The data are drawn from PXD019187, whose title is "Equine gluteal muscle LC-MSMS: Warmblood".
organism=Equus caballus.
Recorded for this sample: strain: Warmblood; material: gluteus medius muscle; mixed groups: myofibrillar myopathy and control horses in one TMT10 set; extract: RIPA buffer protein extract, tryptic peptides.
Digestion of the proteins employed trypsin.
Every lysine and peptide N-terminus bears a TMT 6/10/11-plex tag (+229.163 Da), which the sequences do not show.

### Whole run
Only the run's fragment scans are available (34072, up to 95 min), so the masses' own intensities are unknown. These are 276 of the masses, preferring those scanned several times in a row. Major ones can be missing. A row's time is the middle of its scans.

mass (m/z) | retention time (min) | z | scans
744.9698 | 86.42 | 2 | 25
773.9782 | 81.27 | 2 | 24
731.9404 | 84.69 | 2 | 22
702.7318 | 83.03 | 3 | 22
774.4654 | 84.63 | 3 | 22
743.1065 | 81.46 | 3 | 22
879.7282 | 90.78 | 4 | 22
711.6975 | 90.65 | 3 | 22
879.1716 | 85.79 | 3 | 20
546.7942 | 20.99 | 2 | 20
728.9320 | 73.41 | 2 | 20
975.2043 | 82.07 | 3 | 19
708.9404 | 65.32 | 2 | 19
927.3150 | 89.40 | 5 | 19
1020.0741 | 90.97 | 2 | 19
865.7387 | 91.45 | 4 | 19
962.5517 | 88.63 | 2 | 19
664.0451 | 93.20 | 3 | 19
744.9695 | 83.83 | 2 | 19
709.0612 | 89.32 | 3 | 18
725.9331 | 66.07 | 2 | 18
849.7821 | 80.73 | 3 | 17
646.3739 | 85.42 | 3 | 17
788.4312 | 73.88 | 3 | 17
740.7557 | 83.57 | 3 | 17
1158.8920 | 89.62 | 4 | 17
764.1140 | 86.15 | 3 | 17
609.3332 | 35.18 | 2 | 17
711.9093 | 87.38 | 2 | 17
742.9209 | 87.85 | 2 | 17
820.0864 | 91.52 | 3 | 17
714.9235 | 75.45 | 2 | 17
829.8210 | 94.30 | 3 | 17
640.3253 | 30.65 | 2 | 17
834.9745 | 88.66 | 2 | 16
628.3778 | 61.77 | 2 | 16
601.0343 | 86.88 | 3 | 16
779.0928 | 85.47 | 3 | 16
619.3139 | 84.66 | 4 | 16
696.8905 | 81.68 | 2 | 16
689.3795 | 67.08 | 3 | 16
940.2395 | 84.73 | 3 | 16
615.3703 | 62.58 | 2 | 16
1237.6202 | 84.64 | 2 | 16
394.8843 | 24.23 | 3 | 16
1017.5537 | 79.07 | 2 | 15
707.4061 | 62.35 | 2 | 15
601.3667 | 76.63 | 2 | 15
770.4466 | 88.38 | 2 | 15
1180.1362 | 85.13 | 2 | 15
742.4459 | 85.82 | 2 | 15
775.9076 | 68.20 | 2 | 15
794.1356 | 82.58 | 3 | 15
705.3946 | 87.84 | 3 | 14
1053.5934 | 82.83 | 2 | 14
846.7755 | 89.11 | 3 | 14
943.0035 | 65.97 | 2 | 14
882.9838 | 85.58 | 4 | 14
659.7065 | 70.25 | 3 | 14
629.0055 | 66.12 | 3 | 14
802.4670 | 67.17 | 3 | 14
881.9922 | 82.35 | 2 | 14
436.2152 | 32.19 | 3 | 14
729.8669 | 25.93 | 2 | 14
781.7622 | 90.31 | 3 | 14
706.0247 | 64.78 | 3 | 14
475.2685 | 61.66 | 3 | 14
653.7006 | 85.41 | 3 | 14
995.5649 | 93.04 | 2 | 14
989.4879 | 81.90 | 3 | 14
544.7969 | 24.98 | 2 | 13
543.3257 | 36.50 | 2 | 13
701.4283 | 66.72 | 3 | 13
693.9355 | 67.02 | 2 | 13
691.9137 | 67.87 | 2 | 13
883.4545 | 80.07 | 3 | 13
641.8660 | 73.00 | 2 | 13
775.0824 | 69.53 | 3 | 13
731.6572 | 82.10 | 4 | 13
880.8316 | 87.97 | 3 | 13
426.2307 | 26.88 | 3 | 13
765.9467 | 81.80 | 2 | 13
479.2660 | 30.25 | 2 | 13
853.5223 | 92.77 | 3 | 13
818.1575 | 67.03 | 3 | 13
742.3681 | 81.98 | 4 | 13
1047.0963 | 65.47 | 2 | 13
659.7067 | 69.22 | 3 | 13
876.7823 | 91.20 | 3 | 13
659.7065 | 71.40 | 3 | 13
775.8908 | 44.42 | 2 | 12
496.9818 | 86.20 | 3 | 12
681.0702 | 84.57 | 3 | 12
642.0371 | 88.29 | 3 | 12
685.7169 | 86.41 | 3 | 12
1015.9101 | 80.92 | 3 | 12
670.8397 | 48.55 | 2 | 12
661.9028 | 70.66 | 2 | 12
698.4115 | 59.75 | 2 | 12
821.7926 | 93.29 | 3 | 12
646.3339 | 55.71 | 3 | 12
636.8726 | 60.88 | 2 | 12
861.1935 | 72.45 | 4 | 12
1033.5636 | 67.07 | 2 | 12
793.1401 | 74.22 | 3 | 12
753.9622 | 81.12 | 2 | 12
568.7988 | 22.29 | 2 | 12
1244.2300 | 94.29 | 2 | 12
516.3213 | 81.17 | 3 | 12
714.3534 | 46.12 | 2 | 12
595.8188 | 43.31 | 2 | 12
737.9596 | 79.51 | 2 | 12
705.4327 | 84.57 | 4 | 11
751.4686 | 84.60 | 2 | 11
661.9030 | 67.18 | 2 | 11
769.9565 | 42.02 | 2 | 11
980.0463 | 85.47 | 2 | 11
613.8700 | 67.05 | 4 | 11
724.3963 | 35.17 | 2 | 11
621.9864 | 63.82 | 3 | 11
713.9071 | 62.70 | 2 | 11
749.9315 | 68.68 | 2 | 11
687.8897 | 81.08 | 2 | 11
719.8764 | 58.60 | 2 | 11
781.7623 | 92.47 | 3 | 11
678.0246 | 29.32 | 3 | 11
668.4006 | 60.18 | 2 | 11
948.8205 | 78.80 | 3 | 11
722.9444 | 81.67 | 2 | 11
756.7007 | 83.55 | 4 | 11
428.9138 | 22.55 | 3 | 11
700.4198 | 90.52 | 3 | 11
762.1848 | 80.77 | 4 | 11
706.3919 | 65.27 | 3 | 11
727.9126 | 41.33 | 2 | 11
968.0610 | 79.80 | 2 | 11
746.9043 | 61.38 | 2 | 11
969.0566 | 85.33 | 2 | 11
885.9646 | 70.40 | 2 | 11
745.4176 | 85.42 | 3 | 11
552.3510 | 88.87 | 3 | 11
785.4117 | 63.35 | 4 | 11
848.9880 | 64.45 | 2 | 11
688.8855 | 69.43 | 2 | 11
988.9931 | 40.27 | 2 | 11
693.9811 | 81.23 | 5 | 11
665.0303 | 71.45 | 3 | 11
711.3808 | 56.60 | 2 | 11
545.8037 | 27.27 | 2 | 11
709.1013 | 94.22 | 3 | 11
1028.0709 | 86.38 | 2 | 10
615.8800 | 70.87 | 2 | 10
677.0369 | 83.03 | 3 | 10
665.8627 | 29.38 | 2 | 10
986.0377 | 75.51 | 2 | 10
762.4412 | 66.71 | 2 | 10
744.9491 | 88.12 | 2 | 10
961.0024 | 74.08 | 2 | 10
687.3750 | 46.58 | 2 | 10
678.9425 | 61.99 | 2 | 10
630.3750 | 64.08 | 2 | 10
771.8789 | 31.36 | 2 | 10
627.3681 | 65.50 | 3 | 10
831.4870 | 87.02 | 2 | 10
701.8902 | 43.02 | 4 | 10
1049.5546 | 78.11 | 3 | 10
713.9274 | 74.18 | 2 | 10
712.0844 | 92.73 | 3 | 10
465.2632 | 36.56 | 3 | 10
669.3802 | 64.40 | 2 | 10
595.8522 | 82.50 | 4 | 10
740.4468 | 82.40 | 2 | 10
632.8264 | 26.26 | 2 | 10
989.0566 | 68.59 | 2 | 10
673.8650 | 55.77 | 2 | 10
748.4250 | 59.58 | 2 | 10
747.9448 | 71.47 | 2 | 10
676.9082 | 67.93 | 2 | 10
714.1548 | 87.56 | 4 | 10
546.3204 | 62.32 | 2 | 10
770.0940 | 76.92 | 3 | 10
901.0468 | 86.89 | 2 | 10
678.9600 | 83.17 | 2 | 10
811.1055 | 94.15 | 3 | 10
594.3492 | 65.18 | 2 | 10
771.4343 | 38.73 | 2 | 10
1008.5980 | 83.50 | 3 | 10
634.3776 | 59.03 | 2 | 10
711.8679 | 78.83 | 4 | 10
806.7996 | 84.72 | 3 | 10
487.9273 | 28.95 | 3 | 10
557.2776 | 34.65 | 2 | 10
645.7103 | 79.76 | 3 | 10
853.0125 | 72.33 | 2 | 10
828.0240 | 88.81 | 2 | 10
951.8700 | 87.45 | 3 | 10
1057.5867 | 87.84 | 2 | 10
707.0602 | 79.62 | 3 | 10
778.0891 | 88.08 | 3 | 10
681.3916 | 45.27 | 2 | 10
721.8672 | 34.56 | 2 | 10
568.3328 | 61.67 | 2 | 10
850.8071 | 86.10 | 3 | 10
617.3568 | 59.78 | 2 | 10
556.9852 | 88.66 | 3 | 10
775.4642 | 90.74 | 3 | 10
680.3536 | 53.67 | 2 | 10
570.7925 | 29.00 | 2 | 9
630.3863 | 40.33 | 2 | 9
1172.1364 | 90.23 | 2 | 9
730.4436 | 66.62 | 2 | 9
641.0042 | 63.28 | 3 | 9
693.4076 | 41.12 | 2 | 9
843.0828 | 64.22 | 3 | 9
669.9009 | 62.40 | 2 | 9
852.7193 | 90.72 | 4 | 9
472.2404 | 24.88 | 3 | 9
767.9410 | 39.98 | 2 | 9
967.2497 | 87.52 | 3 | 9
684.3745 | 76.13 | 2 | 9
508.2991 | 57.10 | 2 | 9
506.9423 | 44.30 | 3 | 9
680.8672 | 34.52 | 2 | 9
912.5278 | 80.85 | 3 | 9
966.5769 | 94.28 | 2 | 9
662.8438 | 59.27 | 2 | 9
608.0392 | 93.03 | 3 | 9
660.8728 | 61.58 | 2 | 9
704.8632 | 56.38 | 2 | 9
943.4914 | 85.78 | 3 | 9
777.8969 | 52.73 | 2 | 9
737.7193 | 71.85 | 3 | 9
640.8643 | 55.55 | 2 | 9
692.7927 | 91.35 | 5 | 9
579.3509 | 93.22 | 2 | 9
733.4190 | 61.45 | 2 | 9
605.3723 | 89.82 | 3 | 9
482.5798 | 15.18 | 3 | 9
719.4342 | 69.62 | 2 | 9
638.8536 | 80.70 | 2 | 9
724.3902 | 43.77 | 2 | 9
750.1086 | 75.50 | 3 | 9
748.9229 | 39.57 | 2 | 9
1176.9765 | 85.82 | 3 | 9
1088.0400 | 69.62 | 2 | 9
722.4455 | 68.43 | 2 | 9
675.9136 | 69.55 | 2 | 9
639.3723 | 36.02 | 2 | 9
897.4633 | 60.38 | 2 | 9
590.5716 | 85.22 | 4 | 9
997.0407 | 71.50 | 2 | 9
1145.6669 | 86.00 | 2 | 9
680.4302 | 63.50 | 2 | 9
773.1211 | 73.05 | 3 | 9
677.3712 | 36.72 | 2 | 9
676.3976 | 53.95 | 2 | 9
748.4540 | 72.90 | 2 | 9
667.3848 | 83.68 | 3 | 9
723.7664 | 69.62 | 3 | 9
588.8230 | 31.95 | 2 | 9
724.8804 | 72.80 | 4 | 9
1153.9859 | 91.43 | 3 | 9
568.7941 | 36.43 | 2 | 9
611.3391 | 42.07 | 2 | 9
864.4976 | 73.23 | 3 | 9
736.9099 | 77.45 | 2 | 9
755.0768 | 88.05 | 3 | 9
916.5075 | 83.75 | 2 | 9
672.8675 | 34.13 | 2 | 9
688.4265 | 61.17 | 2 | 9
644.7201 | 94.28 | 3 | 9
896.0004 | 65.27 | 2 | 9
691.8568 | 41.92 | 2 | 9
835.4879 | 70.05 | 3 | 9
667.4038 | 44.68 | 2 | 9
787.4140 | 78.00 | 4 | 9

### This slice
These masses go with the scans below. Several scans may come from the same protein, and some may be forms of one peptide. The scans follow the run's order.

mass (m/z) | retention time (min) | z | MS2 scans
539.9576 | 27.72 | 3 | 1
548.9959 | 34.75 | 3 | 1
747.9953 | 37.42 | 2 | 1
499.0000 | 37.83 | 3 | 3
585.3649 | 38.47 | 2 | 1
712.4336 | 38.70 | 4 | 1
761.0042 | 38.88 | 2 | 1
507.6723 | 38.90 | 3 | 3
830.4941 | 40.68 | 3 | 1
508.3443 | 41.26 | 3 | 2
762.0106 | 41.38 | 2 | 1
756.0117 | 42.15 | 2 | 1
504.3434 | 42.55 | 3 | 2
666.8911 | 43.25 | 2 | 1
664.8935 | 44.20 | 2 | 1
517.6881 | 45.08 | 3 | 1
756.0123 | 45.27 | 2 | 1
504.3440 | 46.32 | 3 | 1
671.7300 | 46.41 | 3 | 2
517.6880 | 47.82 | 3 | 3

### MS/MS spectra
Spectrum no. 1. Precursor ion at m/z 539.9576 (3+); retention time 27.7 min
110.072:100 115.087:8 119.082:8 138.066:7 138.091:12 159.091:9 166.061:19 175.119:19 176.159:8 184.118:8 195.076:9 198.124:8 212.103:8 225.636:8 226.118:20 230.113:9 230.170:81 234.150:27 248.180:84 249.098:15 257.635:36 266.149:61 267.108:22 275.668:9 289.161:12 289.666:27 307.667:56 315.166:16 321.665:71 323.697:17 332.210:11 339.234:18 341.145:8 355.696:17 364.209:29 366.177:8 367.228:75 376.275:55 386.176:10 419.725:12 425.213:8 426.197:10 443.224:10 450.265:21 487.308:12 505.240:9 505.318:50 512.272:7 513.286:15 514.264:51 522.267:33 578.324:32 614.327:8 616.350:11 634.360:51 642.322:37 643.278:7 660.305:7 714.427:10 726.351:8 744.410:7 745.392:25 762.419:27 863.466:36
Matched peaks:
376.28: y1
505.32: y2
634.36: y3
762.42: y4
863.47: y5
367.23: b1
184.12: b1²⁺
514.26: b2
257.64: b2²⁺
642.32: b3
321.67: b3²⁺
487.31: y2-H2O
616.35: y3-H2O
744.41: y4-H2O
745.39: y4-NH3
450.27: b2-CH4SO
578.32: b3-CH4SO
419.73: b5-H2O²⁺
339.23: a1
614.33: a3
212.10: int. TQ-H2O
230.11: int. TQ
110.07: imm(H)
230.17: cleaved tag
Possible peptides:
1) HM[+15.9949]QITQEEK (almost certain)

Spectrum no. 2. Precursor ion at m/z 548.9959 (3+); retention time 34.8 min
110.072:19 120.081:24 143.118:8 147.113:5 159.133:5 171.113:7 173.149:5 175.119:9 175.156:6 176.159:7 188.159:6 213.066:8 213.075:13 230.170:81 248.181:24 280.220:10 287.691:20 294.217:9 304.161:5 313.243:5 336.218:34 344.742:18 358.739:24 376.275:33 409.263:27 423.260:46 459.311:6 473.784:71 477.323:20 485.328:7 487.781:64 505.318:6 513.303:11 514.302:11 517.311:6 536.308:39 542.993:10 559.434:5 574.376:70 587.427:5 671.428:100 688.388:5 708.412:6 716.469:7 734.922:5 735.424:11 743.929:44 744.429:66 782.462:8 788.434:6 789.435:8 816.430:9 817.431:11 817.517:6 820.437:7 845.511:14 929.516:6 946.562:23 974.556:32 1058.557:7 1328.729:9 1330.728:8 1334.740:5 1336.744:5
Matched peaks:
376.28: y1
477.32: y2
574.38: y3
287.69: y3²⁺
671.43: y4
336.22: y4²⁺
929.52: y6
1058.56: y7
587.43: b1
294.22: b1²⁺
716.47: b2
358.74: b2²⁺
845.51: b3
423.26: b3²⁺
974.56: b4
487.78: b4²⁺
536.31: b5²⁺
459.31: y2-H2O
782.46: y5-H2O
559.43: a1
817.52: a3
946.56: a4
542.99: p-H2O³⁺
230.17: cleaved tag
Possible peptides:
1) KEEEPPTK (almost certain)

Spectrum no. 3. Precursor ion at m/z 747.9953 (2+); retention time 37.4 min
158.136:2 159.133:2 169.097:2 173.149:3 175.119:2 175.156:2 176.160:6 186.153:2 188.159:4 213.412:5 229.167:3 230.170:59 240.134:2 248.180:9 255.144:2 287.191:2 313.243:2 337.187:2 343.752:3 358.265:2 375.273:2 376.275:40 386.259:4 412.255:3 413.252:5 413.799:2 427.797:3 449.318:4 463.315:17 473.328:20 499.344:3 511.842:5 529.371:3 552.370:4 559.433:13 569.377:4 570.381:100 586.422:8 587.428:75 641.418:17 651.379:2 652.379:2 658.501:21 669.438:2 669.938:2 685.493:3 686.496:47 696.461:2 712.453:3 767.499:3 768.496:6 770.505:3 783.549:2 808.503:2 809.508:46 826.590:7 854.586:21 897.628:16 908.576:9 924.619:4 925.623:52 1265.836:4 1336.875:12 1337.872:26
Matched peaks:
376.28: y1
473.33: y2
570.38: y3
641.42: y4
712.45: y5
809.51: y6
908.58: y7
587.43: b1
686.50: b2
783.55: b3
854.59: b4
427.80: b4²⁺
925.62: b5
463.32: b5²⁺
511.84: b6²⁺
358.27: y1-H2O
552.37: y3-H2O
559.43: a1
658.50: a2
826.59: a4
897.63: a5
169.10: int. PA
240.13: int. PAA
337.19: int. PAAP
230.17: cleaved tag
Possible peptides:
1) KVPAAPPK (almost certain)

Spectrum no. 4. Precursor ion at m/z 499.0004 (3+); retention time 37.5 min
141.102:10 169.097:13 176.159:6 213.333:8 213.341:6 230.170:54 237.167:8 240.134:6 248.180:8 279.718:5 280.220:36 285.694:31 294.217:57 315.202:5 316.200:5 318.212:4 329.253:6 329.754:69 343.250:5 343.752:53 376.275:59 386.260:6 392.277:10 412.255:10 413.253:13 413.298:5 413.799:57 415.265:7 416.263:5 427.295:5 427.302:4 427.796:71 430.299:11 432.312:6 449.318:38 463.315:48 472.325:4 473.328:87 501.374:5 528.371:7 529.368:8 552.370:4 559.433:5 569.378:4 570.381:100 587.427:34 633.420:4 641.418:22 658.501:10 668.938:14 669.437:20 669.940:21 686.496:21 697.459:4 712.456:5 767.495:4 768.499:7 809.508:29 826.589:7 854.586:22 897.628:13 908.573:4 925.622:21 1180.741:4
Same neutral mass as scan 3, in a different charge state and at about the same time. Shared peaks include that scan's b5²⁺, y1, y2, y3, y4, y5, y6 and y7.
Matched peaks:
376.28: y1
473.33: y2
237.17: y2²⁺
570.38: y3
285.69: y3²⁺
641.42: y4
712.46: y5
809.51: y6
908.57: y7
587.43: b1
294.22: b1²⁺
686.50: b2
343.75: b2²⁺
392.28: b3²⁺
854.59: b4
427.80: b4²⁺
925.62: b5
463.32: b5²⁺
552.37: y3-H2O
559.43: a1
658.50: a2
826.59: a4
897.63: a5
141.10: int. PA-CO
169.10: int. PA
240.13: int. PAA
230.17: cleaved tag
Possible peptides:
1) KVPAAPPK (almost certain)

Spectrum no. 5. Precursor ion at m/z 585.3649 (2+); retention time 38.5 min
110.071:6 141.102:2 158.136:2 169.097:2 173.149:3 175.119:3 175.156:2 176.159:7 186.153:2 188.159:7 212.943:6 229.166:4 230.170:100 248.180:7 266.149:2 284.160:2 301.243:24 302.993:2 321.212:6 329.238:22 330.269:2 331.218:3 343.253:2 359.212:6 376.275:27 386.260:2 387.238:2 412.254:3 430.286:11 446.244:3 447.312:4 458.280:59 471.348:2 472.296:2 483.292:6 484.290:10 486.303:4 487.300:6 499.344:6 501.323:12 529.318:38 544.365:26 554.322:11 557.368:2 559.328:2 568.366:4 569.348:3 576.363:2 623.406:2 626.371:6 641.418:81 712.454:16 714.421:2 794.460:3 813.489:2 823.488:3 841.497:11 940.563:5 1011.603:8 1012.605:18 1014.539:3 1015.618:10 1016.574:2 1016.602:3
Matched peaks:
376.28: y1
447.31: y2
544.37: y3
641.42: y4
321.21: y4²⁺
712.45: y5
841.50: y6
329.24: b1
458.28: b2
529.32: b3
626.37: b4
794.46: b6
623.41: y4-H2O
823.49: y6-H2O
301.24: a1
430.29: a2
501.32: a3
576.36: p-H2O²⁺
141.10: int. AP-CO
169.10: int. AP
266.15: int. APP
230.17: cleaved tag
Possible peptides:
1) VEAPPAK (almost certain)

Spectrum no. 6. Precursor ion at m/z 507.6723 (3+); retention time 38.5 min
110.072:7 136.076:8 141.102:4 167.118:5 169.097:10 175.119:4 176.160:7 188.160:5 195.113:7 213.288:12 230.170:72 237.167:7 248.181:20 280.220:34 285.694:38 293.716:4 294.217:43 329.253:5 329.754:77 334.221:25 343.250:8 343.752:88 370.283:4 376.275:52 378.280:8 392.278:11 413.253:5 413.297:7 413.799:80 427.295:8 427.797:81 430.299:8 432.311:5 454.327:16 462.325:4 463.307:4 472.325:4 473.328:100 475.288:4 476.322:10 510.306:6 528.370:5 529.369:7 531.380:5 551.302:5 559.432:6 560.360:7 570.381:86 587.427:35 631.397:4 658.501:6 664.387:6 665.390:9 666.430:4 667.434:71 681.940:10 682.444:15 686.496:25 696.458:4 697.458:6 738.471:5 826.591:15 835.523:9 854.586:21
Matched peaks:
376.28: y1
473.33: y2
237.17: y2²⁺
570.38: y3
285.69: y3²⁺
667.43: y4
334.22: y4²⁺
738.47: y5
835.52: y6
587.43: b1
294.22: b1²⁺
686.50: b2
343.75: b2²⁺
392.28: b3²⁺
854.59: b4
427.80: b4²⁺
476.32: b5²⁺
559.43: a1
658.50: a2
826.59: a4
141.10: int. PA-CO
167.12: int. PP-CO
169.10: int. PA
195.11: int. PP
230.17: cleaved tag
Possible peptides:
1) KVPAPPPK (almost certain)

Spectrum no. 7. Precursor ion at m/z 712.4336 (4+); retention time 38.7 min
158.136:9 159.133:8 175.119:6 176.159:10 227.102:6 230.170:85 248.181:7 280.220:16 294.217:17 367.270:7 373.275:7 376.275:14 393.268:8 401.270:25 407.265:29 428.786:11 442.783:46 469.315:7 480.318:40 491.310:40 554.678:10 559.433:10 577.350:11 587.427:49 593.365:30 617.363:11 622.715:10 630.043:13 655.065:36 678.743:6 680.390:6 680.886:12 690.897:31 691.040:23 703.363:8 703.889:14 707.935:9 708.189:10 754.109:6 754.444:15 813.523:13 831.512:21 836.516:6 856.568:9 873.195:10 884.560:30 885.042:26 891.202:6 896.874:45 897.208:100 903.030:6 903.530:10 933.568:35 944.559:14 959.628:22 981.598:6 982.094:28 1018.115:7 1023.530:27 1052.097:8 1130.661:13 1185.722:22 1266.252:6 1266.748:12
Matched peaks:
376.28: y1
367.27: y2²⁺
959.63: y4
480.32: y4²⁺
1185.72: y6
593.37: y6²⁺
836.52: y8²⁺
885.04: y9²⁺
933.57: y10²⁺
622.72: y10³⁺
982.09: y11²⁺
655.07: y11³⁺
678.74: y12³⁺
1130.66: y14²⁺
754.11: y14³⁺
587.43: b1
294.22: b1²⁺
813.52: b3
407.27: b3²⁺
884.56: b4
442.78: b4²⁺
491.31: b5²⁺
831.51: b9²⁺
554.68: b9³⁺
944.56: b11²⁺
630.04: b11³⁺
559.43: a1
856.57: a4
707.94: p-H2O⁴⁺
708.19: p-NH3⁴⁺
227.10: int. PE
230.17: cleaved tag
754.44: y14³⁺ iso1
Possible peptides:
1) KPEAPPPKEPEPEKK (almost certain)

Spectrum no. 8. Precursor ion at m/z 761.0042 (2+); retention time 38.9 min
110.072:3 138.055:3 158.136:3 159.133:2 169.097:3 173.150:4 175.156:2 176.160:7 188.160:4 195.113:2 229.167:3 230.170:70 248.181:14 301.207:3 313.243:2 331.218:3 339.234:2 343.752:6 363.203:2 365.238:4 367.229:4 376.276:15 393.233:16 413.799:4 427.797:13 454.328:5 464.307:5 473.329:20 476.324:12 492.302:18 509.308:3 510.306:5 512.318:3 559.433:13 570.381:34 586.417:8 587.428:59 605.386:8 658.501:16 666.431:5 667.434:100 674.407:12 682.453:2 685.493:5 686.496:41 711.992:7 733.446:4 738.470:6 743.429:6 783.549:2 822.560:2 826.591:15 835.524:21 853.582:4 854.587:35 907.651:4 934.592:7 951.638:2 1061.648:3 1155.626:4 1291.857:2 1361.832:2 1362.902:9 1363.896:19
The same neutral mass as scan 6, at another charge and at about the same time. Shared peaks include that scan's b4²⁺, b5²⁺, y1, y2, y3, y4, y5 and y6.
Matched peaks:
376.28: y1
473.33: y2
570.38: y3
667.43: y4
738.47: y5
835.52: y6
934.59: y7
587.43: b1
686.50: b2
783.55: b3
854.59: b4
427.80: b4²⁺
951.64: b5
476.32: b5²⁺
559.43: a1
658.50: a2
826.59: a4
169.10: int. PA
195.11: int. PP
363.20: int. PAPP
230.17: cleaved tag
Possible peptides:
1) KVPAPPPK (almost certain)

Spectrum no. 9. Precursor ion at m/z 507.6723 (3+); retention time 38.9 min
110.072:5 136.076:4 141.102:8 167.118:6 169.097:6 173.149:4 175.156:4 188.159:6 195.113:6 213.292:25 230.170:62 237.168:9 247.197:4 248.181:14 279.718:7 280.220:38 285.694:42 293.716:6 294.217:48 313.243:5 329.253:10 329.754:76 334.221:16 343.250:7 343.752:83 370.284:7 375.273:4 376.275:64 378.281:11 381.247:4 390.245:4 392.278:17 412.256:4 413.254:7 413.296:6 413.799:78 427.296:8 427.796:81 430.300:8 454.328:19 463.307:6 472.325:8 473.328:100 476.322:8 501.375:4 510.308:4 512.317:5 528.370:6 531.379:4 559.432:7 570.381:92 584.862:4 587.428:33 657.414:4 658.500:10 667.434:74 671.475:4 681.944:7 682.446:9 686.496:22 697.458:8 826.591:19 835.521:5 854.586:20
The same precursor as scan 6 and at about the same time. Recurring here: scan 6's y1, y2, y2²⁺, y3, y3²⁺, y4, y4²⁺ and y6.
Matched peaks:
376.28: y1
473.33: y2
237.17: y2²⁺
570.38: y3
285.69: y3²⁺
667.43: y4
334.22: y4²⁺
835.52: y6
587.43: b1
294.22: b1²⁺
686.50: b2
343.75: b2²⁺
392.28: b3²⁺
854.59: b4
427.80: b4²⁺
476.32: b5²⁺
559.43: a1
658.50: a2
826.59: a4
141.10: int. PA-CO
167.12: int. PP-CO
169.10: int. PA
195.11: int. PP
230.17: cleaved tag
Possible peptides:
1) KVPAPPPK (almost certain)

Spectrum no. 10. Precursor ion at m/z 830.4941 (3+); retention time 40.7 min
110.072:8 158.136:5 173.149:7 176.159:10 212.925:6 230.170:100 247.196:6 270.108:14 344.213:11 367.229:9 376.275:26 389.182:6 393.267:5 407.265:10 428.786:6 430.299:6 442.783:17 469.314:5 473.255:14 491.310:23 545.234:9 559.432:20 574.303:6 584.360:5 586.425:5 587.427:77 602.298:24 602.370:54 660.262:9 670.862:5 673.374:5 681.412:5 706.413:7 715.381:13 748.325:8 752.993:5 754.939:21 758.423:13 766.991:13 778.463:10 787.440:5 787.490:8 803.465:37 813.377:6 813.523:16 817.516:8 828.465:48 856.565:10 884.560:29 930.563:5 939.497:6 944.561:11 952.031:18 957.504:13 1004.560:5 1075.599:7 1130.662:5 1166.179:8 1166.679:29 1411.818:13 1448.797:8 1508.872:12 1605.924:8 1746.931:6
Against scan 7, this peptide measures about 357.24 Da lighter. Shared peaks include scan 7's b1, b3, b3²⁺, b4, b4²⁺, b5²⁺, b11²⁺ and y1. Shifted by that mass, divided by the ion's charge: scan 7's y4 to 602.37 (y3 here), y6 to 828.47 (y5 here), y9²⁺ to 706.41 (y8²⁺ here), y10²⁺ to 754.94 (y9²⁺ here), y11²⁺ to 803.47 (y10²⁺ here).
Matched peaks:
376.28: y1
602.37: y3
828.47: y5
957.50: y6
1411.82: y8
706.41: y8²⁺
1508.87: y9
754.94: y9²⁺
1605.92: y10
803.47: y10²⁺
952.03: y13²⁺
587.43: b1
813.52: b3
407.27: b3²⁺
884.56: b4
442.78: b4²⁺
491.31: b5²⁺
766.99: b8²⁺
944.56: b11²⁺
584.36: y3-H2O
939.50: y6-H2O
559.43: a1
856.57: a4
681.41: int. PPKE
778.46: int. PPPKE
230.17: cleaved tag
Possible peptides:
1) KPEAPPPKEPEPEK (almost certain)

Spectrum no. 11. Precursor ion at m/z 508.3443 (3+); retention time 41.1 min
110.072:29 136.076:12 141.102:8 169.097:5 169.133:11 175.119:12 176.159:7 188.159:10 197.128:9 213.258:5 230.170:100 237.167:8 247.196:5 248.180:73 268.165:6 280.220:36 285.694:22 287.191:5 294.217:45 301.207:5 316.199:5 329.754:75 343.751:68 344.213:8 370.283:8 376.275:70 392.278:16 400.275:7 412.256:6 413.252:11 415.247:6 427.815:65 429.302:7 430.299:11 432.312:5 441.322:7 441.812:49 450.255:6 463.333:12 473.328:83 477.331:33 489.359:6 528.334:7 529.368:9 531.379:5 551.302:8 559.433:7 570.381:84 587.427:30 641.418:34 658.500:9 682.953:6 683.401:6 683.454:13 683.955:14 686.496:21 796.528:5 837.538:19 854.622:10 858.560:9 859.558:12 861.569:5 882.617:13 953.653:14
Matched peaks:
376.28: y1
473.33: y2
237.17: y2²⁺
570.38: y3
285.69: y3²⁺
641.42: y4
837.54: y6
587.43: b1
294.22: b1²⁺
686.50: b2
343.75: b2²⁺
392.28: b3²⁺
882.62: b4
441.81: b4²⁺
953.65: b5
477.33: b5²⁺
559.43: a1
658.50: a2
854.62: a4
141.10: int. AP-CO
169.10: int. AP
169.13: int. VP-CO
197.13: int. VP
268.17: int. PVA
230.17: cleaved tag
Possible peptides:
1) KVPVAPPK (almost certain)

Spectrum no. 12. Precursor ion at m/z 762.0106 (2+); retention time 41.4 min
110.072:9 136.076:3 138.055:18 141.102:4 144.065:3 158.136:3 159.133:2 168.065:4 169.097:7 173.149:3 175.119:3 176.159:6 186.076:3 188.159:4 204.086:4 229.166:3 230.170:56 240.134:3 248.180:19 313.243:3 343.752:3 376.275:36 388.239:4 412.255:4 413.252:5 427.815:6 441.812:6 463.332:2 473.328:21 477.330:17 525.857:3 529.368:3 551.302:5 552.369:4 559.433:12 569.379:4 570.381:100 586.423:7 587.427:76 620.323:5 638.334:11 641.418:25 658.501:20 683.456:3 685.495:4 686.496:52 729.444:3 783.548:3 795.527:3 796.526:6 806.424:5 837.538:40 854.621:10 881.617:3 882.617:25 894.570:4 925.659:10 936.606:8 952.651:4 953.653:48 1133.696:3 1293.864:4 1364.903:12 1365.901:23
Same neutral mass as scan 11, at another charge and at about the same time. Shared peaks include scan 11's b4²⁺, b5, b5²⁺, y1, y2, y3, y4 and y6.
Matched peaks:
376.28: y1
473.33: y2
570.38: y3
641.42: y4
837.54: y6
936.61: y7
587.43: b1
686.50: b2
783.55: b3
882.62: b4
441.81: b4²⁺
953.65: b5
477.33: b5²⁺
525.86: b6²⁺
552.37: y3-H2O
559.43: a1
658.50: a2
854.62: a4
925.66: a5
141.10: int. AP-CO
169.10: int. AP
230.17: cleaved tag
Possible peptides:
1) KVPVAPPK (almost certain)

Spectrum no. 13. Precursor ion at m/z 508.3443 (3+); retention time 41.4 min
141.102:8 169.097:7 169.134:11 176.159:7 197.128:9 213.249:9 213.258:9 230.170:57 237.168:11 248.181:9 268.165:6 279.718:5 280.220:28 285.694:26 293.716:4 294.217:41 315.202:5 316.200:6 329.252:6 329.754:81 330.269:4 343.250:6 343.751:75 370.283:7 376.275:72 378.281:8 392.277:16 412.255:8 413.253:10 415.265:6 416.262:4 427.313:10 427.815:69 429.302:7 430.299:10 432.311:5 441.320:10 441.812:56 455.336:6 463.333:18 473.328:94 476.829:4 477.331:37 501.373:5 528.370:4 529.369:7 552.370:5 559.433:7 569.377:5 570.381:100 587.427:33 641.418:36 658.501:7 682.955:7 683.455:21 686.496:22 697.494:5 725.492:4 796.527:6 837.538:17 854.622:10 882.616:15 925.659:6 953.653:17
Same precursor as scan 11 and at about the same time. Shared peaks include scan 11's b5²⁺, y1, y2, y2²⁺, y3, y3²⁺, y4 and y6.
Matched peaks:
376.28: y1
473.33: y2
237.17: y2²⁺
570.38: y3
285.69: y3²⁺
641.42: y4
837.54: y6
587.43: b1
294.22: b1²⁺
686.50: b2
343.75: b2²⁺
392.28: b3²⁺
882.62: b4
441.81: b4²⁺
953.65: b5
477.33: b5²⁺
552.37: y3-H2O
559.43: a1
658.50: a2
854.62: a4
925.66: a5
141.10: int. AP-CO
169.10: int. AP
169.13: int. VP-CO
197.13: int. VP
268.17: int. PVA
230.17: cleaved tag
Possible peptides:
1) KVPVAPPK (almost certain)

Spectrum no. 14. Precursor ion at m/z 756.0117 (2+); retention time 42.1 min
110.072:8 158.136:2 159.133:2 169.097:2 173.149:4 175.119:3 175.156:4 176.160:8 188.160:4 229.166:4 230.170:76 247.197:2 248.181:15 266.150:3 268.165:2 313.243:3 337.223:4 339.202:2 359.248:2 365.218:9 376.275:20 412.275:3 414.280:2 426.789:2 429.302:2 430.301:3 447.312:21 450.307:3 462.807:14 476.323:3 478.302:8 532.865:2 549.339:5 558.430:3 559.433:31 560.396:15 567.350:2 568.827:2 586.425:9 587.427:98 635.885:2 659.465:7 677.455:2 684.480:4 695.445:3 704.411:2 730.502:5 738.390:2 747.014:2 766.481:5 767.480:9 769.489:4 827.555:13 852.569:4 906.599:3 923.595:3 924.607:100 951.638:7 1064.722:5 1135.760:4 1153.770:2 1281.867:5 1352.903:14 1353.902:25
Matched peaks:
376.28: y1
447.31: y2
560.40: y3
659.47: y4
730.50: y5
827.56: y6
414.28: y6²⁺
924.61: y7
462.81: y7²⁺
587.43: b1
684.48: b2
852.57: b4
426.79: b4²⁺
951.64: b5
476.32: b5²⁺
1064.72: b6
532.87: b6²⁺
1135.76: b7
359.25: y1-NH3
429.30: y2-H2O
559.43: a1
747.01: p-H2O²⁺
169.10: int. PA
266.15: int. PPA
268.17: int. PAV
365.22: int. PPAV
478.30: int. PPAVI
549.34: int. PPAVIA
230.17: cleaved tag
Possible peptides:
1) KPPAVIAK (almost certain)

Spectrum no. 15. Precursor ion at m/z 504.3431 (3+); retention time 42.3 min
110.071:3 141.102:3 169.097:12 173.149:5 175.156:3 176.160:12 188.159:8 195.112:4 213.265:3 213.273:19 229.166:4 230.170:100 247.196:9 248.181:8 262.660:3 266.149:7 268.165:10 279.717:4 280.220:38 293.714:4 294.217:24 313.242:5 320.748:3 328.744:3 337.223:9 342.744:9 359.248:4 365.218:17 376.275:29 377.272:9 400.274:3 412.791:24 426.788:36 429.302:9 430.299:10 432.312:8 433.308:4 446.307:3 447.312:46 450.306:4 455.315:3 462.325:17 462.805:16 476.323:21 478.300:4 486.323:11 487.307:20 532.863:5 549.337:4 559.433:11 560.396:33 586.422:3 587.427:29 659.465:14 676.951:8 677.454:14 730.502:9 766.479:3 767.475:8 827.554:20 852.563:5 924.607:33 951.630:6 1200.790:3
The same neutral mass as scan 14, at another charge and at about the same time. The peaks in common include scan 14's y1, y2, y3, y4, y5, y6, y7 and y7²⁺.
Matched peaks:
376.28: y1
447.31: y2
560.40: y3
659.47: y4
730.50: y5
827.55: y6
924.61: y7
462.81: y7²⁺
587.43: b1
294.22: b1²⁺
342.74: b2²⁺
852.56: b4
426.79: b4²⁺
951.63: b5
476.32: b5²⁺
532.86: b6²⁺
359.25: y1-NH3
429.30: y2-H2O
559.43: a1
141.10: int. PA-CO
169.10: int. PA
195.11: int. PP
266.15: int. PPA
268.17: int. PAV
365.22: int. PPAV
478.30: int. PPAVI
549.34: int. PPAVIA
230.17: cleaved tag
Possible peptides:
1) KPPAVIAK (almost certain)

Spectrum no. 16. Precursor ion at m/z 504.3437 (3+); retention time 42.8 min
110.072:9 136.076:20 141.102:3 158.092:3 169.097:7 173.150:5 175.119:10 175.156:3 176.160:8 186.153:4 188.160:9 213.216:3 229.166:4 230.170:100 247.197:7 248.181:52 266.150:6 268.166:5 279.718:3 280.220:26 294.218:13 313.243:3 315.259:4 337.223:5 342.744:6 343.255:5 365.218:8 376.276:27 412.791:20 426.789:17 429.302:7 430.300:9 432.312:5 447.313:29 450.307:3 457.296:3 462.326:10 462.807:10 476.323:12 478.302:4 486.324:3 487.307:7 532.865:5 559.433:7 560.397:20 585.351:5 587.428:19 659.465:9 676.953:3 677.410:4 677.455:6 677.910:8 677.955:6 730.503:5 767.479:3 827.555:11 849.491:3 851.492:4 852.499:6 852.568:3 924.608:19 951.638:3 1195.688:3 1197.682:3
Same neutral mass as scan 14, in a different charge state. Shared peaks include that scan's y1, y2, y3, y4, y5, y6, y7 and y7²⁺.
Matched peaks:
376.28: y1
447.31: y2
560.40: y3
659.47: y4
730.50: y5
827.56: y6
924.61: y7
462.81: y7²⁺
587.43: b1
294.22: b1²⁺
342.74: b2²⁺
852.57: b4
426.79: b4²⁺
951.64: b5
476.32: b5²⁺
532.87: b6²⁺
429.30: y2-H2O
559.43: a1
266.15: int. PPA
268.17: int. PAV
365.22: int. PPAV
478.30: int. PPAVI
230.17: cleaved tag
Possible peptides:
1) KPPAVIAK (almost certain)

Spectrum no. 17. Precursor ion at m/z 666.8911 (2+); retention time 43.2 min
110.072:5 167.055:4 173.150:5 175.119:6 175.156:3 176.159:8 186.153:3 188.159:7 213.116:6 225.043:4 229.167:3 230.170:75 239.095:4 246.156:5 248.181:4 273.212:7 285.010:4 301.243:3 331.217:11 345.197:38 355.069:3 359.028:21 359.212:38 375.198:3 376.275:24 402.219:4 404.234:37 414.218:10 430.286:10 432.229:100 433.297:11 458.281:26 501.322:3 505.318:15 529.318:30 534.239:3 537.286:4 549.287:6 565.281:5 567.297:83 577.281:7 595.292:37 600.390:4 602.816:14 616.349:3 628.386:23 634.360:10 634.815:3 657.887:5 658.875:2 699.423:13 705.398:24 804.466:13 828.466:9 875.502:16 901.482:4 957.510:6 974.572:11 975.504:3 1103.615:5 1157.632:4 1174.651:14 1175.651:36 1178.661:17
Matched peaks:
376.28: y1
505.32: y2
634.36: y3
705.40: y4
804.47: y5
875.50: y6
974.57: y7
359.21: b1
458.28: b2
529.32: b3
628.39: b4
699.42: b5
828.47: b6
957.51: b7
616.35: y3-H2O
331.22: a1
430.29: a2
501.32: a3
600.39: a4
657.89: p-H2O²⁺
230.17: cleaved tag
Possible peptides:
1) EVAVAEEK (almost certain)

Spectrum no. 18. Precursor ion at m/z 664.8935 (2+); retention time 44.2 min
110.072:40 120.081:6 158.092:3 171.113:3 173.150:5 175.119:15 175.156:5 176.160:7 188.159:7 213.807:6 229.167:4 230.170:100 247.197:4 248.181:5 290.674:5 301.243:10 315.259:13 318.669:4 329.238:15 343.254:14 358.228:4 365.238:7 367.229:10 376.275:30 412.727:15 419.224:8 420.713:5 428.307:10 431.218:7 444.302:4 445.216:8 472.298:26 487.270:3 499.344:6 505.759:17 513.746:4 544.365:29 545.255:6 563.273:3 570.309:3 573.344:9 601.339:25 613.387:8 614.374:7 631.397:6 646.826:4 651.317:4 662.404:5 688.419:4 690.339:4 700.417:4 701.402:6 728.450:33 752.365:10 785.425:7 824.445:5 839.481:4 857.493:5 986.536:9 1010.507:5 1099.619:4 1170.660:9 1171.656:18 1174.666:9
Matched peaks:
376.28: y1
544.37: y3
631.40: y4
728.45: y5
857.49: y6
986.54: y7
343.25: b1
472.30: b2
601.34: b3
785.43: b5
613.39: y4-H2O
614.37: y4-NH3
839.48: y6-H2O
315.26: a1
444.30: a2
573.34: a3
230.17: cleaved tag
Possible peptides:
1) IEEPSPAK (almost certain)

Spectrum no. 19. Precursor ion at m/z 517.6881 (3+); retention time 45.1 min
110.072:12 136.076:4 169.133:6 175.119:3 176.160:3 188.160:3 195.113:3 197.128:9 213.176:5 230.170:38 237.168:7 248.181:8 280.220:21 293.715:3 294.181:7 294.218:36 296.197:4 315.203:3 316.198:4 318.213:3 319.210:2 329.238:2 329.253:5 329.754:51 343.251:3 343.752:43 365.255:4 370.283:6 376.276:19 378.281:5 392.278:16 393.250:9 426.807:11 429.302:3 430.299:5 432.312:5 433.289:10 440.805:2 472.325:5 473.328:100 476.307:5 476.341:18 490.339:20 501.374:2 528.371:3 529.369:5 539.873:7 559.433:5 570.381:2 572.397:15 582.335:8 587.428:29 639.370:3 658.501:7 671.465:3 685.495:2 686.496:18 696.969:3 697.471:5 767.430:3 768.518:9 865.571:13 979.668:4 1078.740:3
Matched peaks:
376.28: y1
473.33: y2
237.17: y2²⁺
572.40: y3
671.47: y4
768.52: y5
865.57: y6
433.29: y6²⁺
587.43: b1
294.22: b1²⁺
686.50: b2
343.75: b2²⁺
392.28: b3²⁺
440.81: b4²⁺
979.67: b5
490.34: b5²⁺
1078.74: b6
539.87: b6²⁺
559.43: a1
658.50: a2
169.13: int. VP-CO
195.11: int. PP
197.13: int. VP
294.18: int. VPP
296.20: int. PVV
393.25: int. VPPV
230.17: cleaved tag
Possible peptides:
1) KVPPVVPK (almost certain)

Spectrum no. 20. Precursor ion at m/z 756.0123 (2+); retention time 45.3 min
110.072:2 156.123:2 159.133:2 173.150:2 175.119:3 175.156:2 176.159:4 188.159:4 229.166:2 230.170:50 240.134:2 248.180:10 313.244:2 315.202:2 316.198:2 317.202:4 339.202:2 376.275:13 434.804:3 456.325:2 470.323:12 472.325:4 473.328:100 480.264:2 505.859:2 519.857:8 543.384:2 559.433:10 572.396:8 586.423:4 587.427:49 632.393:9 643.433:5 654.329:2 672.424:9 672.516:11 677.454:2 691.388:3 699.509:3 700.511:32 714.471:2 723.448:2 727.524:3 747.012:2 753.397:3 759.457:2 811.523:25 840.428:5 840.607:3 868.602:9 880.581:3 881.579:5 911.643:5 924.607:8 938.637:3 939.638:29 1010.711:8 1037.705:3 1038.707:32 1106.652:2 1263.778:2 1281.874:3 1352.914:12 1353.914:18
Matched peaks:
376.28: y1
473.33: y2
572.40: y3
643.43: y4
714.47: y5
811.52: y6
924.61: y7
587.43: b1
700.51: b2
868.60: b4
434.80: b4²⁺
939.64: b5
470.32: b5²⁺
1038.71: b6
519.86: b6²⁺
559.43: a1
672.52: a2
840.61: a4
911.64: a5
1010.71: a6
747.01: p-H2O²⁺
240.13: int. PAA
339.20: int. PAAV
230.17: cleaved tag
Possible peptides:
1) KLPAAVPK (almost certain)

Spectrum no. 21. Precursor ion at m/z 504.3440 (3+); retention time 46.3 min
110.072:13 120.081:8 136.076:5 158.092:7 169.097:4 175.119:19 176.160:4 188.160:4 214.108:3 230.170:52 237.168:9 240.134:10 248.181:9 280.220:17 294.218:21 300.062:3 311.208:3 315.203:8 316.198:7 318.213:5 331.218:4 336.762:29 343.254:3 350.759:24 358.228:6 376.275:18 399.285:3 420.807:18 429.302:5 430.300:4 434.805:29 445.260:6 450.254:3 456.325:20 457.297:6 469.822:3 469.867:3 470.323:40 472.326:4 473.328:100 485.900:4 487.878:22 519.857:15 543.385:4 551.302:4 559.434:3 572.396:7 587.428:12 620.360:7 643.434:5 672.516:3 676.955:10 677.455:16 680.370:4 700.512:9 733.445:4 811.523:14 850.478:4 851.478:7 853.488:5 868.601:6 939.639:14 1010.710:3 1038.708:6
Same neutral mass as scan 20, in a different charge state. Recurring here: scan 20's b5²⁺, b6, b6²⁺, y1, y2, y3, y4 and y6.
Matched peaks:
376.28: y1
473.33: y2
237.17: y2²⁺
572.40: y3
643.43: y4
811.52: y6
587.43: b1
294.22: b1²⁺
700.51: b2
350.76: b2²⁺
399.29: b3²⁺
868.60: b4
434.81: b4²⁺
939.64: b5
470.32: b5²⁺
1038.71: b6
519.86: b6²⁺
559.43: a1
672.52: a2
1010.71: a6
169.10: int. PA
240.13: int. PAA
230.17: cleaved tag
Possible peptides:
1) KLPAAVPK (almost certain)

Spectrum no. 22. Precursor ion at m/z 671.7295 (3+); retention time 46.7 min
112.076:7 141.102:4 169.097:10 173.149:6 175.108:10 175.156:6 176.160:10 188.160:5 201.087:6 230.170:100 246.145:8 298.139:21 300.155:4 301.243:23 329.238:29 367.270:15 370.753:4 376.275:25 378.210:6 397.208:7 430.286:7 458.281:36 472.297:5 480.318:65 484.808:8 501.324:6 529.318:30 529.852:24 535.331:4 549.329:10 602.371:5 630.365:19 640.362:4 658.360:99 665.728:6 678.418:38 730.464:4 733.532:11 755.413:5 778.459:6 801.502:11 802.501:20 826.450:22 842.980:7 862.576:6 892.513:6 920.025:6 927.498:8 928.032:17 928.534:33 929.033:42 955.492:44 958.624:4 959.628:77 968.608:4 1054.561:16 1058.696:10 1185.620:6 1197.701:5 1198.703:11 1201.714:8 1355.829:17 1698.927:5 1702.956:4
Matched peaks:
376.28: y1
733.53: y2
367.27: y2²⁺
862.58: y3
959.63: y4
480.32: y4²⁺
1058.70: y5
529.85: y5²⁺
1355.83: y8
678.42: y8²⁺
778.46: y10²⁺
842.98: y11²⁺
329.24: b1
458.28: b2
529.32: b3
658.36: b4
755.41: b5
826.45: b6
955.49: b7
1054.56: b8
301.24: a1
430.29: a2
501.32: a3
630.37: a4
927.50: a7
665.73: p-H2O³⁺
141.10: int. PA-CO
169.10: int. PA
201.09: int. EA
298.14: int. AEP
300.16: int. AEV
397.21: int. PAEV
230.17: cleaved tag
Possible peptides:
1) VEAEPAEVPEKK (almost certain)

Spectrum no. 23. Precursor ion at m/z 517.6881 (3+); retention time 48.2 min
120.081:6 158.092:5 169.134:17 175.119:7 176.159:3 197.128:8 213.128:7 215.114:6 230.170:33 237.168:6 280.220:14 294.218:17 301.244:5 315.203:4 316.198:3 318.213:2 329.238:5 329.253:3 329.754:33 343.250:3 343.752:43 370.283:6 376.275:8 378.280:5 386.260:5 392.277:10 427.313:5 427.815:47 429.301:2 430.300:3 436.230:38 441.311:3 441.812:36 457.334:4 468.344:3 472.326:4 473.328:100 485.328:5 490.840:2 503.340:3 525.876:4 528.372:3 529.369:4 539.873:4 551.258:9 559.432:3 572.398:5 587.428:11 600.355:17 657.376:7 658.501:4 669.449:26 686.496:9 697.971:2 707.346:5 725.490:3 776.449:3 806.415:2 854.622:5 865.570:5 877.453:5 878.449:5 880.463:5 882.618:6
Matched peaks:
376.28: y1
473.33: y2
237.17: y2²⁺
572.40: y3
669.45: y4
865.57: y6
587.43: b1
294.22: b1²⁺
686.50: b2
343.75: b2²⁺
392.28: b3²⁺
882.62: b4
441.81: b4²⁺
539.87: b6²⁺
559.43: a1
658.50: a2
854.62: a4
169.13: int. VP-CO
197.13: int. VP
230.17: cleaved tag
Possible peptides:
1) KVPVPVPK (almost certain)

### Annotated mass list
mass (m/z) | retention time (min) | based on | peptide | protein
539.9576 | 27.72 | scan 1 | HM[+15.9949]QITQEEK | TTN
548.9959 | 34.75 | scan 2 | KEEEPPTK | TTN
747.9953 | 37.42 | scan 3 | KVPAAPPK | TTN
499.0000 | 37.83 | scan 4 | KVPAAPPK | TTN
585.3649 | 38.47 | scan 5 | VEAPPAK | TTN
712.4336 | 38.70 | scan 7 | KPEAPPPKEPEPEKK | TTN
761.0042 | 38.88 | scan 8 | KVPAPPPK | TTN
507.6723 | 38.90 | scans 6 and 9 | KVPAPPPK | TTN
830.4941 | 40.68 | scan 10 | KPEAPPPKEPEPEK | TTN
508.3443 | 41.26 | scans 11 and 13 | KVPVAPPK | TTN
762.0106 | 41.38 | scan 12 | KVPVAPPK | TTN
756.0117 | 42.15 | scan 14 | KPPAVIAK | TTN
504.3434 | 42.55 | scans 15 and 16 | KPPAVIAK | TTN
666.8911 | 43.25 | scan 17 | EVAVAEEK | TTN
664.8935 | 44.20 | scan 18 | IEEPSPAK | TTN
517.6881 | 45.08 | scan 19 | KVPPVVPK | TTN
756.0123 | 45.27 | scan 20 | KLPAAVPK | TTN
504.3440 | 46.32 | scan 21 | KLPAAVPK | TTN
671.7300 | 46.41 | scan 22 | VEAEPAEVPEKK | TTN
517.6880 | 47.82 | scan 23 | KVPVPVPK | TTN

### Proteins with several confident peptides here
- Scans 1, 2, 3, 4, 5, 6, 7, 8, 9, 10, 11, 12, 13, 14, 15, 16, 17, 18, 19, 20, 21, 22 and 23: 15 peptides of Titin (TTN, A0A9L0SSX3). These scans cover residues 9397-9408, 9419-9426, 9439-9446, 9487-9495, 9531-9538, 9566-9573, 9866-9873, 9875-9881, 10389-10396, 10530-10537, 10558-10565, 10642-10649, 10670-10677 and 10787-10801 of its 33401 residues.